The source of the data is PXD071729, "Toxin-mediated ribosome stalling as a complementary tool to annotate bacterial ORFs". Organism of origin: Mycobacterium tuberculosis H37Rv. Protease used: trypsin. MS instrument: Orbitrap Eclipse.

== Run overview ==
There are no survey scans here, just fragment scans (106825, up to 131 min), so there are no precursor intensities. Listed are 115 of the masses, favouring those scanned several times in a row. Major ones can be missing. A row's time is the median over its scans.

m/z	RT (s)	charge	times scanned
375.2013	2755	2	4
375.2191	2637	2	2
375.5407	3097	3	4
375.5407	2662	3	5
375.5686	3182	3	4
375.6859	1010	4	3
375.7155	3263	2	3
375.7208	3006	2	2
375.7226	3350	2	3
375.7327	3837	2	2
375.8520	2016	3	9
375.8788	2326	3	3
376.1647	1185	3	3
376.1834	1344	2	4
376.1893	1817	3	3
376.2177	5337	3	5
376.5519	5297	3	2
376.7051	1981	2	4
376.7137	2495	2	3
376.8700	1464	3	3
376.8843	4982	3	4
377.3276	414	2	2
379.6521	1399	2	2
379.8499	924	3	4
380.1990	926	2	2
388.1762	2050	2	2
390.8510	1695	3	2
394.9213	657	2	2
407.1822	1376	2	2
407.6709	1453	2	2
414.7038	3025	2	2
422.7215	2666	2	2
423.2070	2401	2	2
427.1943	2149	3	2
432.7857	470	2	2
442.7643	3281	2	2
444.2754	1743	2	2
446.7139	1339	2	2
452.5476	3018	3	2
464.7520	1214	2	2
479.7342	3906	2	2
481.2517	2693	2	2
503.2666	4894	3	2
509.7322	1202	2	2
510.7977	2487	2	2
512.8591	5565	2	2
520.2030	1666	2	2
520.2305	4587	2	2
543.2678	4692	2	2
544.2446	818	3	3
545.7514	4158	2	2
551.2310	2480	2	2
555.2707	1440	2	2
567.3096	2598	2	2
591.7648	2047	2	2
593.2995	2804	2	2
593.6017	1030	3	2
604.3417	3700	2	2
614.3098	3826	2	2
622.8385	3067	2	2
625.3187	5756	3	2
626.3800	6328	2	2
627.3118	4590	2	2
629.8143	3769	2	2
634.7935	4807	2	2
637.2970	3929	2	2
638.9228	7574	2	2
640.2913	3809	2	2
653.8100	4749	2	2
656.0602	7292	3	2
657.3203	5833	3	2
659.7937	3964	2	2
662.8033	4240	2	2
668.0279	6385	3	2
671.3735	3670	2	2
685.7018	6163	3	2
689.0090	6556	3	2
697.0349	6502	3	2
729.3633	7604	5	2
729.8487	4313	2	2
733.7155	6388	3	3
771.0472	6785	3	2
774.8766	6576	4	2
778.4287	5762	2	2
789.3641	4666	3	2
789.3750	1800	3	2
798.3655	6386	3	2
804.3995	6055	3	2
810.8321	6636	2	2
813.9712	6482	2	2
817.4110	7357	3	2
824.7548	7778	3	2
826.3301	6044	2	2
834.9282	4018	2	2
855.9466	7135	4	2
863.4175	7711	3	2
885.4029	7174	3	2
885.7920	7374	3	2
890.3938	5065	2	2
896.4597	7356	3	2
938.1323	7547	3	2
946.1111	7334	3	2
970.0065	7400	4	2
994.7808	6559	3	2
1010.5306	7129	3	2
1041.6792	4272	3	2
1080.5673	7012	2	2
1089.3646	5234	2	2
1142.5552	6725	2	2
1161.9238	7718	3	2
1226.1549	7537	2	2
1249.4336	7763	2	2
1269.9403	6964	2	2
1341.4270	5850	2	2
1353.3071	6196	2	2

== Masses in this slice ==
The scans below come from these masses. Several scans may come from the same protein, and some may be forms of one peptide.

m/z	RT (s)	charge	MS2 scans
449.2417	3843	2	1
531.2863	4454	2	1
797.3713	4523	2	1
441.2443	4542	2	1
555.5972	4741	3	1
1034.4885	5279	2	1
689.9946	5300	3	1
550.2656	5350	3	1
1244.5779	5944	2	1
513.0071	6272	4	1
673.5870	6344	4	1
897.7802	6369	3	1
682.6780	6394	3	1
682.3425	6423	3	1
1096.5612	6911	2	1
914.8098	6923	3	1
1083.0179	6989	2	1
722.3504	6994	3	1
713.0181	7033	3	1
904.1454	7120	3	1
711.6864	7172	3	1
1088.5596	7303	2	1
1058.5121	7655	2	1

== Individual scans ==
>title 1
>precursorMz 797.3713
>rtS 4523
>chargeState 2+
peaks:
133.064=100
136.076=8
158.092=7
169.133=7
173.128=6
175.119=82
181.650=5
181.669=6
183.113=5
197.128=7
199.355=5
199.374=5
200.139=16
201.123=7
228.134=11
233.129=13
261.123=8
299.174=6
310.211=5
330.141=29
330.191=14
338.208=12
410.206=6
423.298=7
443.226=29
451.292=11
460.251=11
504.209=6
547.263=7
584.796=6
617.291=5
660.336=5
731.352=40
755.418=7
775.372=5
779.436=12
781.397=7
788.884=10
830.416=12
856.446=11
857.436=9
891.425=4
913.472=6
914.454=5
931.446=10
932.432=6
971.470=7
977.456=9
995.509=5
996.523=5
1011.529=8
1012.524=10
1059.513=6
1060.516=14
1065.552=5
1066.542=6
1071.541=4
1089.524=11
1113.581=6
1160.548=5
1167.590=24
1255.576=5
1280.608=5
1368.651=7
Peaks accounted for:
175.119 → y1 +R
547.263 → y5
731.352 → y7 +PS
830.416 → y8 +V
977.456 → y9 +M(+15.99)
261.123 → b2 +PY
504.209 → b4 +EN
617.291 → b5 +L
158.092 → y1-NH3
233.129 → a2
136.076 → immonium Y
Candidate peptides:
#1 PYENLM(+15.99)VPSPSMGR, 0.99
From: MPT51/MPB51 antigen (mpt51, P9WQN7)

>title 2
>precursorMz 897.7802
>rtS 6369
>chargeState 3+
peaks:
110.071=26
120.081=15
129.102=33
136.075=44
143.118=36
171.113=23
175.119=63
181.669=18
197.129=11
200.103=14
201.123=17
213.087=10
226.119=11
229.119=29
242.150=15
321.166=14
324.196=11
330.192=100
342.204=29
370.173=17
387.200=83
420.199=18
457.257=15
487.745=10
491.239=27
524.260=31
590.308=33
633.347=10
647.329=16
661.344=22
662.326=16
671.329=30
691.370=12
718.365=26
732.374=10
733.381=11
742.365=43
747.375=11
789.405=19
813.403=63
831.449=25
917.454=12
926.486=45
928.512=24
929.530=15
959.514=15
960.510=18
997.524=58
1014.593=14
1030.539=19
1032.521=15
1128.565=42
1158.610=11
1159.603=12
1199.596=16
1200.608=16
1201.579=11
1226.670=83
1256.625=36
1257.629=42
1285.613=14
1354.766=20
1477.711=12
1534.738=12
Peaks accounted for:
175.119 → y1 +R
387.200 → y3 +PD
524.260 → y4 +H
671.329 → y5 +F
742.365 → y6 +A
813.403 → y7 +A
926.486 → y8 +L
997.524 → y9 +A
1128.565 → y10 +M
1199.596 → y11 +A
1256.625 → y12 +G
171.113 → b2 +GL
242.150 → b3 +A
590.308 → b7
661.344 → b8 +A
732.374 → b9 +A
831.449 → b10 +V
959.514 → b12 +GA
1030.539 → b13 +A
1158.610 → b14 +Q
718.365 → b17 2+ +GGY
370.173 → y3-NH3
143.118 → a2
633.347 → a8
200.103 → int AQ
213.087 → int PD
226.119 → int APG
420.199 → int PGGHA
491.239 → int PGGHAA
110.071 → immonium H
120.081 → immonium F
136.075 → immonium Y
960.510 → b12 isotope
1200.608 → y11 isotope
1257.629 → y12 isotope
Candidate peptides:
#1 GLAPGGHAAVGAAQGGYGAMALAAFHPDR, 0.99
From: MPT51/MPB51 antigen (mpt51, P9WQN7)

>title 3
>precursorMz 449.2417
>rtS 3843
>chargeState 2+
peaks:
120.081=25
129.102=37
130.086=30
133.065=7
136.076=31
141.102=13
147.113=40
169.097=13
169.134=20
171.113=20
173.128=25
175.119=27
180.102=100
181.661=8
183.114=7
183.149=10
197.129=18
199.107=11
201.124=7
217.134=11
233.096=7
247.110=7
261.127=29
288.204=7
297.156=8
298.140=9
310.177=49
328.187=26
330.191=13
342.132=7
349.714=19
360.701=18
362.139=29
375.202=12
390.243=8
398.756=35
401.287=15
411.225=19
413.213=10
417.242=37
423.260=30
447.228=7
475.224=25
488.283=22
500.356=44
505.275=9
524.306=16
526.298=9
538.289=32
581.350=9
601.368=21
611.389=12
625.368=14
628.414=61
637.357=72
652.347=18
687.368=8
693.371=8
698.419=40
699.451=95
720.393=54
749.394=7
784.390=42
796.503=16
Peaks accounted for:
147.113 → y1 +K
310.177 → y2 +Y
423.260 → y3 +L
538.289 → y4 +D
637.357 → y5 +V
784.390 → y6 +M(+15.99)
261.127 → b2 +LM(+15.99)
475.224 → b4 +VD
129.102 → y1-H2O
130.086 → y1-NH3
720.393 → y6-CH4SO
197.129 → b2-CH4SO
411.225 → b4-CH4SO
524.306 → b5-CH4SO
687.368 → b6-CH4SO
447.228 → a4
417.242 → precursor-CH4SO 2+
328.187 → int VDL
362.139 → int M(+15.99)VD
136.076 → immonium Y
Candidate peptides:
#1 LM(+15.99)VDLYK, 0.99
From: Conserved protein (Rv2172c, O53506)
Probable co-eluting peptide: TPAQVLLR [z=2] - y1 175.119, b2 199.107, y2 288.204, y3 401.287, y4 500.356, y5 628.414, y6 699.451, y7 796.503

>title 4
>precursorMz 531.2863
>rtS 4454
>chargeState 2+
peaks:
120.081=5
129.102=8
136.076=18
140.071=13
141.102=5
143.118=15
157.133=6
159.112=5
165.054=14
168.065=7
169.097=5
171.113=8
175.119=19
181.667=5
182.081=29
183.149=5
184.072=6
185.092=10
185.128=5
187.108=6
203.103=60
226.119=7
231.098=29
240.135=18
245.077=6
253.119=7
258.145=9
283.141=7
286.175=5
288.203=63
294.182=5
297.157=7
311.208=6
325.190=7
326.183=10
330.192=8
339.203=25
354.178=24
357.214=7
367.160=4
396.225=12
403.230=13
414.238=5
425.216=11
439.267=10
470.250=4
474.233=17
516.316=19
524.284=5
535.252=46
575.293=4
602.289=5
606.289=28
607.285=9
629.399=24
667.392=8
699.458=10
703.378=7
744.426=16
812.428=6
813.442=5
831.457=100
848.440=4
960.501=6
Peaks accounted for:
182.081 → y1 +Y
253.119 → y2 +A
367.160 → y4 +GG
535.252 → y6 +PA
606.289 → y7 +A
171.113 → b2 +GI
258.145 → b3 +S
357.214 → b4 +V
240.135 → b3-H2O
339.203 → b4-H2O
143.118 → a2
226.119 → int PAG
283.141 → int PAGG
286.175 → int SVV
297.157 → int APAG
354.178 → int PAGGA
136.076 → immonium Y
Candidate peptides:
#1 GISVVAPAGGAY, 0.99
From: MPT51/MPB51 antigen (mpt51, P9WQN7)

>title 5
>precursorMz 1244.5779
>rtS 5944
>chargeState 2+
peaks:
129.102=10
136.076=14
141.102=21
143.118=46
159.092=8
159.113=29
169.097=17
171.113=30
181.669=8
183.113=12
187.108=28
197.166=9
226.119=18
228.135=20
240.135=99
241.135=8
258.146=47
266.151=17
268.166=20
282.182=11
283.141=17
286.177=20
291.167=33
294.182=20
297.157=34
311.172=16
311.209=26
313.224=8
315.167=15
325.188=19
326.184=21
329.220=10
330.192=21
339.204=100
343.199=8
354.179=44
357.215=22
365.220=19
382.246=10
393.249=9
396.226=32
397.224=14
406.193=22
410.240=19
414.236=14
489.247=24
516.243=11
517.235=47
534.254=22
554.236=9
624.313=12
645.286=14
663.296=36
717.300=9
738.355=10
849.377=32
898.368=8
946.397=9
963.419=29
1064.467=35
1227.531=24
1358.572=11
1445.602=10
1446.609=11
Against scan 4, this peptide measures about 1426.58 Da heavier. Recurring here: scan 4's b2, b3 and b4.
Peaks accounted for:
291.167 → y3 +GSK
406.193 → y4 +D
534.254 → y5 +Q
663.296 → y6 +E
849.377 → y7 +W
963.419 → y8 +N
1064.467 → y9 +T
1227.531 → y10 +Y
1358.572 → y11 +M
1445.602 → y12 +S
171.113 → b2 +GI
258.146 → b3 +S
357.215 → b4 +V
129.102 → y1-H2O
516.243 → y5-H2O
645.286 → y6-H2O
946.397 → y8-NH3
240.135 → b3-H2O
339.204 → b4-H2O
143.118 → a2
329.220 → a4
141.102 → int AP-CO
159.113 → int SV-CO
169.097 → int AP
187.108 → int SV
226.119 → int PAG
268.166 → int VAP
283.141 → int PAGG
286.177 → int SVV
297.157 → int APAG
354.179 → int PAGGA
136.076 → immonium Y
159.092 → immonium W
1446.609 → y12 isotope
Candidate peptides:
#1 GISVVAPAGGAYSMYTNWEQDGSK, 0.99
From: MPT51/MPB51 antigen (mpt51, P9WQN7)

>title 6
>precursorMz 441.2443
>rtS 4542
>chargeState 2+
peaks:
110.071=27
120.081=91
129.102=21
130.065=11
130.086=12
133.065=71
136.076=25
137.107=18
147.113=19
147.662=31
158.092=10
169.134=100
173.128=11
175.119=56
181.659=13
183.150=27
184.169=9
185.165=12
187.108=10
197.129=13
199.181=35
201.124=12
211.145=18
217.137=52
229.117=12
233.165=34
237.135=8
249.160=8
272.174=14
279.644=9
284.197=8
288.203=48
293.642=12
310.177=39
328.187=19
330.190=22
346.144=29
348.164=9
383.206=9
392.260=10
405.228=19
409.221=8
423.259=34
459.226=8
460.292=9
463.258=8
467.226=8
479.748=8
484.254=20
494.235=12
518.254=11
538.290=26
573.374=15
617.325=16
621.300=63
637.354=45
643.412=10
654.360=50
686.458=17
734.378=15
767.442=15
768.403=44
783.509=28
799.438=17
Relative to scan 3, the neutral mass is about 15.99 Da lighter. Recurring here: scan 3's y1, y2, y3, y4 and y5. Moved by the same mass: that scan's b4 to 459.226, y6 to 768.403.
Peaks accounted for:
147.113 → y1 +K
310.177 → y2 +Y
423.259 → y3 +L
538.290 → y4 +D
637.354 → y5 +V
768.403 → y6 +M
459.226 → b4
129.102 → y1-H2O
130.086 → y1-NH3
217.137 → a2
328.187 → int VDL
346.144 → int MVD
136.076 → immonium Y
Candidate peptides:
#1 LMVDLYK, 0.99
From: Conserved protein (Rv2172c, O53506)
Probable co-eluting peptide: LLGLPRDP [z=2] - b3 284.197, y4 484.254, y6 654.360, y7 767.442

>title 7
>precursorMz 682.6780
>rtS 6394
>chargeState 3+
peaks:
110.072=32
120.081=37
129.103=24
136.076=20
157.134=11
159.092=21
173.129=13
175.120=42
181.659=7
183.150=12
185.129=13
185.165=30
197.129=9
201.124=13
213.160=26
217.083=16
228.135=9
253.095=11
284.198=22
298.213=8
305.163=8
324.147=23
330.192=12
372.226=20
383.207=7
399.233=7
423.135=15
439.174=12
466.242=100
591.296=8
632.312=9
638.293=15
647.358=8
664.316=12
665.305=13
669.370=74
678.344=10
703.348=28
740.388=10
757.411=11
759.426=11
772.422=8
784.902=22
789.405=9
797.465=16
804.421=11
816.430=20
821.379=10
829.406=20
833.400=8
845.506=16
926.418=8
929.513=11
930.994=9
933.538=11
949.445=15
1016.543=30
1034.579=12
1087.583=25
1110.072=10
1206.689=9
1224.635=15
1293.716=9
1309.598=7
Peaks accounted for:
175.120 → y1 +R
632.312 → y5
703.348 → y6 +A
816.430 → y7 +L
929.513 → y8 +L
1016.543 → y9 +S
1087.583 → y10 +A
1224.635 → y11 +H
324.147 → b2 +WH
439.174 → b3 +D
821.379 → b6 +PWV
298.213 → int LLA
383.207 → int PWV
110.072 → immonium H
159.092 → immonium W
Candidate peptides:
#1 WHDPWVHASLLAQNNTR isolated at M+1, 0.99
From: MPT51/MPB51 antigen (mpt51, P9WQN7)

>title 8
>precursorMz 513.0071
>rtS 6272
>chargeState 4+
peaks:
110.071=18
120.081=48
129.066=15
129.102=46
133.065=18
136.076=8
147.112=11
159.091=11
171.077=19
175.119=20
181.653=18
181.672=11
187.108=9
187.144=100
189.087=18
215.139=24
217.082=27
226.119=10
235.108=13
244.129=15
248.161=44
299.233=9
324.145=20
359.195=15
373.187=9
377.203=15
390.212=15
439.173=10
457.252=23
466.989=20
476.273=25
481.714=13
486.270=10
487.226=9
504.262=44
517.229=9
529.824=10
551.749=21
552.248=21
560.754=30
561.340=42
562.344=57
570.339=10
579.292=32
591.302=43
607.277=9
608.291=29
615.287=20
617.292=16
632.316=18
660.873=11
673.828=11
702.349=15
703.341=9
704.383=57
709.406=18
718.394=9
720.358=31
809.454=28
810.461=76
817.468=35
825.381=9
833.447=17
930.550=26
Peaks accounted for:
175.119 → y1 +R
390.212 → y3 +NT
504.262 → y4 +N
632.316 → y5 +Q
703.341 → y6 +A
324.145 → b2 +WH
439.173 → b3 +D
825.381 → b6 +PW(+3.99)V
481.714 → b7 2+ +H
517.229 → b8 2+ +A
560.754 → b9 2+ +S
617.292 → b10 2+ +L
673.828 → b11 2+ +L
373.187 → y3-NH3
487.226 → y4-NH3
615.287 → y5-NH3
551.749 → b9-H2O 2+
608.291 → b10-H2O 2+
110.071 → immonium H
159.091 → immonium W
552.248 → b9-H2O 2+ isotope
Candidate peptides:
#1 WHDPW(+3.99)VHASLLAQNNTR, 0.85
From: MPT51/MPB51 antigen (mpt51, P9WQN7)

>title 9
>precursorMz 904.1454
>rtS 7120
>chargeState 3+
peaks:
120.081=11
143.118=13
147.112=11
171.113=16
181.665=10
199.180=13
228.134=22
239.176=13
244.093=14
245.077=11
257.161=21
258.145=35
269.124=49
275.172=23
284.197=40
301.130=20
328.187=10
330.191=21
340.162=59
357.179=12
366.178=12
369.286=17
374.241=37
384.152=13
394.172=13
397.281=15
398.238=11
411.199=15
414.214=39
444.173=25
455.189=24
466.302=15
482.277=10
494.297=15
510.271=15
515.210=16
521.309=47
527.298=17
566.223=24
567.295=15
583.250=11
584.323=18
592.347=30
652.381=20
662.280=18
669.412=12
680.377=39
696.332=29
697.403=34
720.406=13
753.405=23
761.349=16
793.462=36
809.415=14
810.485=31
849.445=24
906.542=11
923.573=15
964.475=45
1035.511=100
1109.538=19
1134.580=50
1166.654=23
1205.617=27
Peaks accounted for:
147.112 → y1 +K
275.172 → y2 +Q
374.241 → y3 +V
521.309 → y4 +F
592.347 → y5 +A
720.406 → y6 +Q
849.445 → y7 +E
964.475 → y8 +D
1035.511 → y9 +A
1134.580 → y10 +V
1205.617 → y11 +A
171.113 → b2 +IG
284.197 → b3 +L
397.281 → b4 +I
697.403 → b6 +NW
810.485 → b7 +L
923.573 → b8 +I
1166.654 → b10 +QD
257.161 → y2-H2O
258.145 → y2-NH3
494.297 → b5-NH3
680.377 → b6-NH3
793.462 → b7-NH3
906.542 → b8-NH3
143.118 → a2
369.286 → a4
669.412 → a6
228.134 → int IN
244.093 → int QD
245.077 → int DE
269.124 → int PGN
301.130 → int NW
340.162 → int PGNA
357.179 → int IQD
384.152 → int DPGN
398.238 → int GLIN
411.199 → int PGNAA
414.214 → int INW
444.173 → int ADEQ
510.271 → int PGNAAV
527.298 → int LINW
120.081 → immonium F
Candidate peptides:
#1 IGLINWLIQDPGNAAVADEQAFVQK, 0.99
From: Conserved protein (Rv2172c, O53506)

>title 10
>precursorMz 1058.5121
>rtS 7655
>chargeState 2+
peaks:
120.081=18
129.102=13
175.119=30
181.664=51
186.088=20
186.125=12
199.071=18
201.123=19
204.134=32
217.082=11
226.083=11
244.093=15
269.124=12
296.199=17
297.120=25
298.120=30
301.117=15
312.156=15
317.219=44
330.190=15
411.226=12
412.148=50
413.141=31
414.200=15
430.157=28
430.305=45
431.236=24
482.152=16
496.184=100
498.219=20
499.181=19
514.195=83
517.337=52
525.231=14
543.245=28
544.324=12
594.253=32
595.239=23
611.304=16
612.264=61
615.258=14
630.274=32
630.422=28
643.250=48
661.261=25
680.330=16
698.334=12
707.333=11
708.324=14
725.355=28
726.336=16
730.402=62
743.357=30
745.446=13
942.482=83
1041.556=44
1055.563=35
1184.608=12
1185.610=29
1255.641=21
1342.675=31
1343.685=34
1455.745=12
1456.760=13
Peaks accounted for:
175.119 → y1 +R
431.236 → y4 +AAN
544.324 → y5 +L
730.402 → y6 +W
942.482 → y8 +PD
1055.563 → y9 +L
1184.608 → y10 +E
1255.641 → y11 +A
1342.675 → y12 +S
1455.745 → y13 +L
298.120 → b2 +(-17.03)-QW
413.141 → b3 +D
514.195 → b4 +T
661.261 → b5 +F
496.184 → b4-H2O
643.250 → b5-H2O
411.226 → int AELP
120.081 → immonium F
1343.685 → y12 isotope
1456.760 → y13 isotope
Candidate peptides:
#1 (-17.03)-QWDTFLSAELPDWLAANR, 0.99
From: MPT51/MPB51 antigen (mpt51, P9WQN7)

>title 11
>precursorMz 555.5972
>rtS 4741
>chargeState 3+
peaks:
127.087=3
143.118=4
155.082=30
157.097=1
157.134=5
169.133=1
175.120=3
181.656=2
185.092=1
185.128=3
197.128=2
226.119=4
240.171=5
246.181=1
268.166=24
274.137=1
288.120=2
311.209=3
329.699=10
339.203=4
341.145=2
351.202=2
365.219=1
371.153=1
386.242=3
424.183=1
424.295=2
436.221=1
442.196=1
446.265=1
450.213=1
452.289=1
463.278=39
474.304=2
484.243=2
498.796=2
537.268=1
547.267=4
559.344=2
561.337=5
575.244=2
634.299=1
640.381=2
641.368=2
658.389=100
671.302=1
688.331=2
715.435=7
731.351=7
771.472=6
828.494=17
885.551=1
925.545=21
Against scan 1, this peptide measures about 71.04 Da heavier. Recurring here: that scan's y1, y5 and y7. Shifted by that mass: scan 1's b4 to 575.244 (b5 here), b5 to 688.331 (b6 here).
Peaks accounted for:
175.120 → y1 +R
450.213 → y4 +SMG
547.267 → y5 +P
274.137 → y5 2+
634.299 → y6 +S
731.351 → y7 +P
575.244 → b5
688.331 → b6 +L
671.302 → b6-NH3
Candidate peptides:
#1 APYENLM(+15.99)VPSPSMGR, 0.90
From: MPT51/MPB51 antigen (mpt51, P9WQN7)
Probable co-eluting peptide: IAPGLPSSVIR [z=2] - b2 185.128, b4 339.203, b5 452.289, y4 474.304, y5 561.337, y6 658.389, y7 771.472, y8 828.494, y9 925.545

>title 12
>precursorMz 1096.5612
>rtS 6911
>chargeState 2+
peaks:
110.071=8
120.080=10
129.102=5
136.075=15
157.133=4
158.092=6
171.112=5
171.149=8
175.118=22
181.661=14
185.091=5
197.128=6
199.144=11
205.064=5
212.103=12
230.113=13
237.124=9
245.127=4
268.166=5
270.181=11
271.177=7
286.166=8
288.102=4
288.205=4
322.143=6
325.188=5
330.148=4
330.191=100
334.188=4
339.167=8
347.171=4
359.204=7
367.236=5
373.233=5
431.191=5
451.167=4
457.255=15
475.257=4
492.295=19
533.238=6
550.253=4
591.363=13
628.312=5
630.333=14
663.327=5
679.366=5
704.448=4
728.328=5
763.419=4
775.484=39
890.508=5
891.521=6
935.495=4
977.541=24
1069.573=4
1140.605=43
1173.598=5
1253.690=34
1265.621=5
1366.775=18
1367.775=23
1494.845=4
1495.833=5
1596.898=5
Peaks accounted for:
175.118 → y1 +R
288.205 → y2 +L
492.295 → y4 +GF
591.363 → y5 +V
704.448 → y6 +I
775.484 → y7 +A
890.508 → y8 +D
977.541 → y9 +S
1140.605 → y10 +Y
1253.690 → y11 +L
1366.775 → y12 +L
1494.845 → y13 +Q
230.113 → b3 +GAT
158.092 → y1-NH3
271.177 → y2-NH3
212.103 → b3-H2O
533.238 → b6-CH4SO
205.064 → int GM(+15.99)
270.181 → int IVG
322.143 → int TYG
120.080 → immonium F
136.075 → immonium Y
1367.775 → y12 isotope
Candidate peptides:
#1 GATYGM(+15.99)TQLLYSDAIVGFLR, 0.99
From: Conserved protein (Rv2172c, O53506)

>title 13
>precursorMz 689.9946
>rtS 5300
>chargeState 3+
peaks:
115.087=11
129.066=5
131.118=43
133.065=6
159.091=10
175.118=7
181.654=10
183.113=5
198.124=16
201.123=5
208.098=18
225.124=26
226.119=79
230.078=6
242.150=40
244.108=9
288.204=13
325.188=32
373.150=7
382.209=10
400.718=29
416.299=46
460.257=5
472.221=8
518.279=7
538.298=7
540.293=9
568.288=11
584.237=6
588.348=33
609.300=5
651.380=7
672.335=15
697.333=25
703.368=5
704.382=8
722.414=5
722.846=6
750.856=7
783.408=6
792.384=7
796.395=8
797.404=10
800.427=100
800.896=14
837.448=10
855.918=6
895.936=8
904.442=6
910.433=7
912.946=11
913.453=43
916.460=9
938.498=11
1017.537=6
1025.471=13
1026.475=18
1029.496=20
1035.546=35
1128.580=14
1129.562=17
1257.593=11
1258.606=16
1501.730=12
Peaks accounted for:
175.118 → y1 +R
538.298 → y4 +SLY
651.380 → y5 +L
722.414 → y6 +A
837.448 → y7 +D
938.498 → y8 +T
1035.546 → y9 +P
518.279 → y9 2+
1017.537 → y9-H2O
Candidate peptides:
#1 TMQDGEGSGVAPTDALSLYR, 0.90
From: Conserved protein (Rv2172c, O53506)
Probable co-eluting peptide: LQPQVGWEVNDPDGDLRK [z=3] - b2 242.150, y3 416.299, y5 588.348, y6 703.368, y7 800.427, y9 1029.496

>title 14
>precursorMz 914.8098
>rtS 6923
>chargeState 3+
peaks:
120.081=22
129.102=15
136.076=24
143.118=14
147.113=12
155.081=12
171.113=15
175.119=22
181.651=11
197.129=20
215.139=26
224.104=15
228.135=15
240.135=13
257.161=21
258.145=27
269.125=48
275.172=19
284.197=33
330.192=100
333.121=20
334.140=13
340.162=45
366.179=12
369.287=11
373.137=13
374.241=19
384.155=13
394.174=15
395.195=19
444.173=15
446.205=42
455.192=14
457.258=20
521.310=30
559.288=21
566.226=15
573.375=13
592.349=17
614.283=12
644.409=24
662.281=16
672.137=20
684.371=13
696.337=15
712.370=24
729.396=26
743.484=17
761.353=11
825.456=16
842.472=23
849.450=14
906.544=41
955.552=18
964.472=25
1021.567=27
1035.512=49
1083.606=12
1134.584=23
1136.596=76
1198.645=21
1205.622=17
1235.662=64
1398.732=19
Relative to scan 9, the neutral mass is about 31.99 Da heavier. Shared peaks include that scan's y3, y4, y5, y7, y8, y9, y10 and y11. Moved by the same mass: that scan's b6 to 729.396, b7 to 842.472, b8 to 955.552, b10 to 1198.645.
Peaks accounted for:
147.113 → y1 +K
275.172 → y2 +Q
374.241 → y3 +V
521.310 → y4 +F
592.349 → y5 +A
849.450 → y7 +EQ
964.472 → y8 +D
1035.512 → y9 +A
1134.584 → y10 +V
1205.622 → y11 +A
171.113 → b2 +IG
284.197 → b3 +L
729.396 → b6 +INW(+31.99)
842.472 → b7 +L
955.552 → b8 +I
1083.606 → b9 +Q
1198.645 → b10 +D
129.102 → y1-H2O
257.161 → y2-H2O
258.145 → y2-NH3
559.288 → y10-NH3 2+
712.370 → b6-NH3
825.456 → b7-NH3
143.118 → a2
269.125 → int PGN
340.162 → int PGNA
373.137 → int DEQ
384.155 → int DPGN
444.173 → int ADEQ
446.205 → int INW(+31.99)
120.081 → immonium F
Candidate peptides:
#1 IGLINW(+31.99)LIQDPGNAAVADEQAFVQK, 0.85
From: Conserved protein (Rv2172c, O53506)

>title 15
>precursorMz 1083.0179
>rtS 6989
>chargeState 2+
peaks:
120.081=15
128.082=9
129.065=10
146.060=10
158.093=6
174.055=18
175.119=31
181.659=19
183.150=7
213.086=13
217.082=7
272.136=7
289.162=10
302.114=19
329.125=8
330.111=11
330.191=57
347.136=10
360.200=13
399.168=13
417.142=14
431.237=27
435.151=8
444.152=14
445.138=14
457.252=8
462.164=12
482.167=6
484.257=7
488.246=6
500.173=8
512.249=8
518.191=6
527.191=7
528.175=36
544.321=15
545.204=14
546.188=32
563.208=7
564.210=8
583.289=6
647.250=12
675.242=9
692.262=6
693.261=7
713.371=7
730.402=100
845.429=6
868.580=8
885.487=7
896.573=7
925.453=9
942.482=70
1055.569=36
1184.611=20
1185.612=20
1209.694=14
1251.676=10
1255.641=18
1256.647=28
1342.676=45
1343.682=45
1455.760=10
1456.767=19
Against scan 10, this peptide measures about 49.01 Da heavier. Recurring here: scan 10's y5, y6, y8, y9, y10, y11, y12 and y13. Moved by the same mass: scan 10's b2 to 347.136, b3 to 462.164, b4 to 563.208.
Peaks accounted for:
175.119 → y1 +R
289.162 → y2 +N
360.200 → y3 +A
431.237 → y4 +A
544.321 → y5 +L
730.402 → y6 +W
845.429 → y7 +D
942.482 → y8 +P
1055.569 → y9 +L
1184.611 → y10 +E
1255.641 → y11 +A
1342.676 → y12 +S
1455.760 → y13 +L
347.136 → b2 +QW(+31.99)
462.164 → b3 +D
563.208 → b4 +T
158.093 → y1-NH3
272.136 → y2-NH3
713.371 → y6-NH3
925.453 → y8-NH3
329.125 → b2-H2O
330.111 → b2-NH3
444.152 → b3-H2O
445.138 → b3-NH3
545.204 → b4-H2O
546.188 → b4-NH3
692.262 → b5-H2O
213.086 → int PD
217.082 → int DT
302.114 → int DW
399.168 → int PDW
417.142 → int W(+31.99)DT-H2O
435.151 → int W(+31.99)DT
512.249 → int LPDW
583.289 → int PDWLA
120.081 → immonium F
1185.612 → y10 isotope
1343.682 → y12 isotope
Candidate peptides:
#1 QW(+31.99)DTFLSAELPDWLAANR, 0.90
From: MPT51/MPB51 antigen (mpt51, P9WQN7)

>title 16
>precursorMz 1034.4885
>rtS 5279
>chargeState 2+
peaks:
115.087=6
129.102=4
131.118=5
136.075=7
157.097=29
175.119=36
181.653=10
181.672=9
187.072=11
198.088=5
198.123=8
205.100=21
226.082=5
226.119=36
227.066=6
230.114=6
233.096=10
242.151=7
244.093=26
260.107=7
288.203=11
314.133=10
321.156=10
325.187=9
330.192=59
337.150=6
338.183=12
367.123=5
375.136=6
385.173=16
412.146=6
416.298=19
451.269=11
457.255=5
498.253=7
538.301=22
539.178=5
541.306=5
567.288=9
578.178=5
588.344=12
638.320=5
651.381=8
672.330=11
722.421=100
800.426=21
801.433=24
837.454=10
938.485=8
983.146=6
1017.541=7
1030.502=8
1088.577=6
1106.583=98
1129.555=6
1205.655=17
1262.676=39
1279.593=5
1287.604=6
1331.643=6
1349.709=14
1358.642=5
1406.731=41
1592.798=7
The same neutral mass as scan 13, in a different charge state and at about the same time. The peaks in common include that scan's y1, y4, y5, y6, y7 and y8.
Peaks accounted for:
175.119 → y1 +R
338.183 → y2 +Y
451.269 → y3 +L
538.301 → y4 +S
651.381 → y5 +L
722.421 → y6 +A
837.454 → y7 +D
938.485 → y8 +T
1106.583 → y10 +AP
1205.655 → y11 +V
1262.676 → y12 +G
1349.709 → y13 +S
1406.731 → y14 +G
1592.798 → y16 +GE
233.096 → b2 +TM
321.156 → y2-NH3
1017.541 → y9-H2O
1088.577 → y10-H2O
205.100 → a2
129.102 → int GV-CO
157.097 → int GV
187.072 → int GE
244.093 → int QD
260.107 → int MQ
314.133 → int PTD
325.187 → int GVAP
375.136 → int MQD
385.173 → int APTD
498.253 → int PTDAL
136.075 → immonium Y
Candidate peptides:
#1 TMQDGEGSGVAPTDALSLYR, 0.99
From: Conserved protein (Rv2172c, O53506)

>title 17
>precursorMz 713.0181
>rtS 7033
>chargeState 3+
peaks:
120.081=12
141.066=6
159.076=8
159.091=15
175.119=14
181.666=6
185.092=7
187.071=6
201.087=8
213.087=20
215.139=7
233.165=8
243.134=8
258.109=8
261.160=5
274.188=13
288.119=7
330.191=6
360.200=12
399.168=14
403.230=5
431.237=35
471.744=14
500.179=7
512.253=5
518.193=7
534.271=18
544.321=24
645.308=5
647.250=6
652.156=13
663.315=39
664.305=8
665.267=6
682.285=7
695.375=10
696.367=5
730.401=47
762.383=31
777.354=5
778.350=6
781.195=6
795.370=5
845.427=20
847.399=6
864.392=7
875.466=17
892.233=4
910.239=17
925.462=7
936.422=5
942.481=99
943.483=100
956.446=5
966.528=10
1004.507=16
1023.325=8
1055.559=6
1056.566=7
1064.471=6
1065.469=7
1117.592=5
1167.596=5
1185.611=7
Against scan 10, this peptide measures about 21.02 Da heavier. Shared peaks include scan 10's y1, y4, y5, y6, y8 and y9. Shifted by that mass: scan 10's b5 to 682.285.
Peaks accounted for:
175.119 → y1 +R
360.200 → y3 +AN
431.237 → y4 +A
544.321 → y5 +L
730.401 → y6 +W
845.427 → y7 +D
942.481 → y8 +P
471.744 → y8 2+
1055.559 → y9 +L
682.285 → b5
795.370 → b6 +L
925.462 → y8-NH3
518.193 → b4-NH3
777.354 → b6-H2O
864.392 → b7-H2O
1064.471 → b9-H2O
141.066 → int SA-H2O
159.076 → int SA
185.092 → int PD-CO
201.087 → int AE
213.087 → int PD
215.139 → int EL-CO
233.165 → int FL-CO
243.134 → int EL
261.160 → int FL
288.119 → int SAE
399.168 → int PDW
512.253 → int LPDW
120.081 → immonium F
159.091 → immonium W
943.483 → y8 isotope
1056.566 → y9 isotope
1065.469 → b9-H2O isotope
Candidate peptides:
#1 QW(+3.99)DTFLSAELPDWLAANR, 0.85
From: MPT51/MPB51 antigen (mpt51, P9WQN7)

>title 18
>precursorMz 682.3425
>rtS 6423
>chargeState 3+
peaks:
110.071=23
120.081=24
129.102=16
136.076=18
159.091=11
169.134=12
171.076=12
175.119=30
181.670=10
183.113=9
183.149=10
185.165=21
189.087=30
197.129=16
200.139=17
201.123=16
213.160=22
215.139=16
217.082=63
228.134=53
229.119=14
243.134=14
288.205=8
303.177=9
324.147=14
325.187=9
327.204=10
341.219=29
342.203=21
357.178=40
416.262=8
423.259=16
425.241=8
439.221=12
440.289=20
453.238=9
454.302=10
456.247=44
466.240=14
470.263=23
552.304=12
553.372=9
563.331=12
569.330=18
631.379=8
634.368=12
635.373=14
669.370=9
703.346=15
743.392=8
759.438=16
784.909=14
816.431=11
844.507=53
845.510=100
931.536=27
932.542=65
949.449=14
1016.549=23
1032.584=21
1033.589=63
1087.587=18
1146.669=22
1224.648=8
Against scan 8, this peptide measures about 3.99 Da lighter. Recurring here: scan 8's b2, y1 and y6.
Peaks accounted for:
175.119 → y1 +R
703.346 → y6
816.431 → y7 +L
1016.549 → y9 +SL
1087.587 → y10 +A
1224.648 → y11 +H
324.147 → b2 +WH
110.071 → immonium H
159.091 → immonium W
Candidate peptides:
#1 WHDPWVHASLLAQNNTR, 0.90
From: MPT51/MPB51 antigen (mpt51, P9WQN7)

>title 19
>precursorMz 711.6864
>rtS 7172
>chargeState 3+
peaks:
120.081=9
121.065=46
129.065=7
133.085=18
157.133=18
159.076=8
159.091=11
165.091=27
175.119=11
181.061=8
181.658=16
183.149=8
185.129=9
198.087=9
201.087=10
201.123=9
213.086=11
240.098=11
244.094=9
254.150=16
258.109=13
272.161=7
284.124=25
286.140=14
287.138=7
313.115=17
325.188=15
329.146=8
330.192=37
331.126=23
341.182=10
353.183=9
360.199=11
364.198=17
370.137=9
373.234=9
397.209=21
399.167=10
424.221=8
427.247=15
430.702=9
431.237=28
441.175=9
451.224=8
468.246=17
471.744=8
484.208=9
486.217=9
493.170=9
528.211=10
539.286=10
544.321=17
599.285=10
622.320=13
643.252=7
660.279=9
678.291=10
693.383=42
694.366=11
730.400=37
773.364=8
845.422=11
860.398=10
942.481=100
Against scan 17, the neutral mass is about 4.00 Da lighter. Shared peaks include scan 17's y1, y3, y4, y5, y6, y7, y8 and y8 2+. Shifted by that mass: scan 17's b5 to 678.291.
Peaks accounted for:
175.119 → y1 +R
360.199 → y3 +AN
431.237 → y4 +A
544.321 → y5 +L
730.400 → y6 +W
845.422 → y7 +D
942.481 → y8 +P
471.744 → y8 2+
678.291 → b5
660.279 → b5-H2O
773.364 → b6-H2O
860.398 → b7-H2O
254.150 → int LSA-H2O
272.161 → int LSA
399.167 → int PDW
120.081 → immonium F
159.091 → immonium W
Candidate peptides:
#1 QWDTFLSAELPDWLAANR, 0.90
From: MPT51/MPB51 antigen (mpt51, P9WQN7)

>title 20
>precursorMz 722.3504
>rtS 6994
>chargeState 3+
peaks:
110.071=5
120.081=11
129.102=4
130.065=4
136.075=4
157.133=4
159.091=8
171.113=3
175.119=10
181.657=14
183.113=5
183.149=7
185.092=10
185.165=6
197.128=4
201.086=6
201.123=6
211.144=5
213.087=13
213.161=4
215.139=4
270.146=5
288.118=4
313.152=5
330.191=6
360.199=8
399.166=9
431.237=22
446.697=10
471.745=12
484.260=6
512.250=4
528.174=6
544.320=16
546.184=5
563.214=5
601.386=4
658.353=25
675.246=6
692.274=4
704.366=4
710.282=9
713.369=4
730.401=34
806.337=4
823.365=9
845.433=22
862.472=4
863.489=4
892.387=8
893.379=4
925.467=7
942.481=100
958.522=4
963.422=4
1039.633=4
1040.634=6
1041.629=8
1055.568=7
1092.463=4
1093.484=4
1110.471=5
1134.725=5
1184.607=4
The same neutral mass as scan 15, in a different charge state and at about the same time. The peaks in common include that scan's y3, y4, y5, y6, y7, y8, y9 and y10.
Peaks accounted for:
175.119 → y1 +R
360.199 → y3 +AN
431.237 → y4 +A
544.320 → y5 +L
730.401 → y6 +W
845.433 → y7 +D
942.481 → y8 +P
471.745 → y8 2+
1055.568 → y9 +L
1184.607 → y10 +E
563.214 → b4
710.282 → b5 +F
823.365 → b6 +L
1110.471 → b9 +SAE
713.369 → y6-NH3
546.184 → b4-NH3
692.274 → b5-H2O
806.337 → b6-NH3
892.387 → b7-H2O
893.379 → b7-NH3
963.422 → b8-H2O
1092.463 → b9-H2O
183.113 → int LS-H2O
183.149 → int LP-CO
185.092 → int PD-CO
201.086 → int AE
201.123 → int LS
211.144 → int LP
213.087 → int PD
288.118 → int SAE
399.166 → int PDW
512.250 → int LPDW
120.081 → immonium F
159.091 → immonium W
Candidate peptides:
#1 QW(+31.99)DTFLSAELPDWLAANR, 0.85
From: MPT51/MPB51 antigen (mpt51, P9WQN7)

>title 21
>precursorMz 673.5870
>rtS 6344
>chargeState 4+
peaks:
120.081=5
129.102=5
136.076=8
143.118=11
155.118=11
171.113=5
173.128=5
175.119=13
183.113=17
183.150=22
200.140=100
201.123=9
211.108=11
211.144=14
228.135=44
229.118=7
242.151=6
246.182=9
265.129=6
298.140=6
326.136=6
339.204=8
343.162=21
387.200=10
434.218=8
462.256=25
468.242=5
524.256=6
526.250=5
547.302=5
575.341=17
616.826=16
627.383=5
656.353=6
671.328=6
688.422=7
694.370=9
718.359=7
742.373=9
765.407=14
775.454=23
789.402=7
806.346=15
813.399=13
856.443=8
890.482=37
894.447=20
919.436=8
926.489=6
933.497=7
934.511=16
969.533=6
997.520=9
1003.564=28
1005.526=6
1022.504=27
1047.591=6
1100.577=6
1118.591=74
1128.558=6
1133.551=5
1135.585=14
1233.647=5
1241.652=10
Same neutral mass as scan 2, at another charge and at about the same time. Shared peaks include that scan's y1, y3, y4, y5, y7, y8, y9 and y10.
Peaks accounted for:
175.119 → y1 +R
387.200 → y3 +PD
524.256 → y4 +H
671.328 → y5 +F
813.399 → y7 +AA
926.489 → y8 +L
997.520 → y9 +A
1128.558 → y10 +M
171.113 → b2 +GL
242.151 → b3 +A
339.204 → b4 +P
718.359 → b17 2+
143.118 → a2
120.081 → immonium F
136.076 → immonium Y
Candidate peptides:
#1 GLAPGGHAAVGAAQGGYGAMALAAFHPDR, 0.90
From: MPT51/MPB51 antigen (mpt51, P9WQN7)

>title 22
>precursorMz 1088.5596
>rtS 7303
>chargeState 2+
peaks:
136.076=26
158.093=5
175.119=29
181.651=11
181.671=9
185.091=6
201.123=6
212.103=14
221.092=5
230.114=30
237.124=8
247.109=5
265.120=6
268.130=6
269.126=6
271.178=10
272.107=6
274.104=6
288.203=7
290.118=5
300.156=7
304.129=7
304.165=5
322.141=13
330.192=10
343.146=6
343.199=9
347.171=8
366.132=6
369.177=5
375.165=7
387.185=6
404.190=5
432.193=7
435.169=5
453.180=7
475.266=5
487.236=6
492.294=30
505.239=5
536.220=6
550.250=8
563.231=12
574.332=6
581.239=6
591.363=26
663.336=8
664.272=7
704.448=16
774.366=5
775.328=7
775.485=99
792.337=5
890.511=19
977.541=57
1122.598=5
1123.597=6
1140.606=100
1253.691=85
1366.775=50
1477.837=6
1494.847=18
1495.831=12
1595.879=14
Compared with scan 12, the neutral mass is about 16.00 Da lighter. Recurring here: that scan's y5, y6, y7, y8, y9, y10, y11 and y12.
Peaks accounted for:
175.119 → y1 +R
288.203 → y2 +L
492.294 → y4 +GF
591.363 → y5 +V
704.448 → y6 +I
775.485 → y7 +A
890.511 → y8 +D
977.541 → y9 +S
1140.606 → y10 +Y
1253.691 → y11 +L
1366.775 → y12 +L
1595.879 → y14 +TQ
230.114 → b3 +GAT
581.239 → b6 +YGM
158.093 → y1-NH3
271.178 → y2-NH3
475.266 → y4-NH3
574.332 → y5-NH3
1122.598 → y10-H2O
212.103 → b3-H2O
375.165 → b4-H2O
432.193 → b5-H2O
563.231 → b6-H2O
664.272 → b7-H2O
792.337 → b8-H2O
221.092 → int YG
237.124 → int TY-CO
247.109 → int TY-H2O
265.120 → int TY
272.107 → int GMT-H2O
274.104 → int SDA
290.118 → int GMT
300.156 → int DAI
304.129 → int TYG-H2O
304.165 → int VGF
322.141 → int TYG
343.199 → int TQL
366.132 → int YSD
387.185 → int SDAI
453.180 → int TYGM
136.076 → immonium Y
1123.597 → y10-H2O isotope
Candidate peptides:
#1 GATYGMTQLLYSDAIVGFLR, 0.99
From: Conserved protein (Rv2172c, O53506)

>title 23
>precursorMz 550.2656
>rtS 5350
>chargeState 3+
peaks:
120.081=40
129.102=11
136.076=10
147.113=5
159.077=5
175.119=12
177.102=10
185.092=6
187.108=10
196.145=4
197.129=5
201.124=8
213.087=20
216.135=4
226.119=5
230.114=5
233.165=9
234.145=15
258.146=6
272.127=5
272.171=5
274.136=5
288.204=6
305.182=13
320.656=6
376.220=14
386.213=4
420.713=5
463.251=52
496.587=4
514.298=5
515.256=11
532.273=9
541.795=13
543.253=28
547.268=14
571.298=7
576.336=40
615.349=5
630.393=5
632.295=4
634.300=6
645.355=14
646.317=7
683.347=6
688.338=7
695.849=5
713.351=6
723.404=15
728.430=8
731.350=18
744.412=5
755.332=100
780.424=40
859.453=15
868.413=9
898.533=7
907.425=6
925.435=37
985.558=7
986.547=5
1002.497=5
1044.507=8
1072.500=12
Relative to scan 11, this peptide measures about 15.99 Da lighter. The peaks in common include that scan's b6, y1, y5, y5 2+, y6 and y7.
Peaks accounted for:
175.119 → y1 +R
547.268 → y5
274.136 → y5 2+
634.300 → y6 +S
731.350 → y7 +P
688.338 → b6
713.351 → y7-H2O
136.076 → immonium Y
Candidate peptides:
#1 APYENLMVPSPSMGR, 0.90
From: MPT51/MPB51 antigen (mpt51, P9WQN7)
Probable co-eluting peptide: AERGEPDLGFISAASK [z=3] - y1 147.113, y2 234.145, y3 305.182, y4 376.220, y5 463.251, b5 543.253, y6 576.336, y7 723.404, b7 755.332, y8 780.424, b8 868.413, b9 925.435

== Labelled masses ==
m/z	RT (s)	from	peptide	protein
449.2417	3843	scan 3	LM(+15.99)VDLYK	Conserved protein (O53506)
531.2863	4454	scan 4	GISVVAPAGGAY	mpt51
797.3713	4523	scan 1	PYENLM(+15.99)VPSPSMGR	mpt51
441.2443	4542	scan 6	LMVDLYK	Conserved protein (O53506)
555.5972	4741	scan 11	APYENLM(+15.99)VPSPSMGR	mpt51
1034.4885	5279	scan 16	TMQDGEGSGVAPTDALSLYR	Conserved protein (O53506)
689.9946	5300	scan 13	TMQDGEGSGVAPTDALSLYR	Conserved protein (O53506)
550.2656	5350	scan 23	APYENLMVPSPSMGR	mpt51
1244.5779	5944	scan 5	GISVVAPAGGAYSMYTNWEQDGSK	mpt51
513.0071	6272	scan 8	WHDPW(+3.99)VHASLLAQNNTR	mpt51
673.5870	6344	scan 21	GLAPGGHAAVGAAQGGYGAMALAAFHPDR	mpt51
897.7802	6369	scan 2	GLAPGGHAAVGAAQGGYGAMALAAFHPDR	mpt51
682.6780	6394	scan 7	WHDPWVHASLLAQNNTR isolated at M+1	mpt51
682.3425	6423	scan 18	WHDPWVHASLLAQNNTR	mpt51
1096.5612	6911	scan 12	GATYGM(+15.99)TQLLYSDAIVGFLR	Conserved protein (O53506)
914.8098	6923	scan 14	IGLINW(+31.99)LIQDPGNAAVADEQAFVQK	Conserved protein (O53506)
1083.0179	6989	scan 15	QW(+31.99)DTFLSAELPDWLAANR	mpt51
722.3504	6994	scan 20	QW(+31.99)DTFLSAELPDWLAANR	mpt51
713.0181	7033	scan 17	QW(+3.99)DTFLSAELPDWLAANR	mpt51
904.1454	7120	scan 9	IGLINWLIQDPGNAAVADEQAFVQK	Conserved protein (O53506)
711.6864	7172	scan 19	QWDTFLSAELPDWLAANR	mpt51
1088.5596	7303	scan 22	GATYGMTQLLYSDAIVGFLR	Conserved protein (O53506)
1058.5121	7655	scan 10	(-17.03)-QWDTFLSAELPDWLAANR	mpt51

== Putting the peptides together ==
- Scans 1, 2, 4, 5, 7, 8, 10, 11, 15, 17, 18, 19, 20, 21 and 23: 7 peptides of MPT51/MPB51 antigen (mpt51, P9WQN7). These scans cover residues 34-48, 91-161 and 209-225 of its 299 residues.
- Scans 3, 6, 9, 12, 13, 14, 16 and 22: 4 peptides of Conserved protein (Rv2172c, O53506). These scans cover residues 120-139, 167-186, 212-236 and 248-254 of its 301 residues.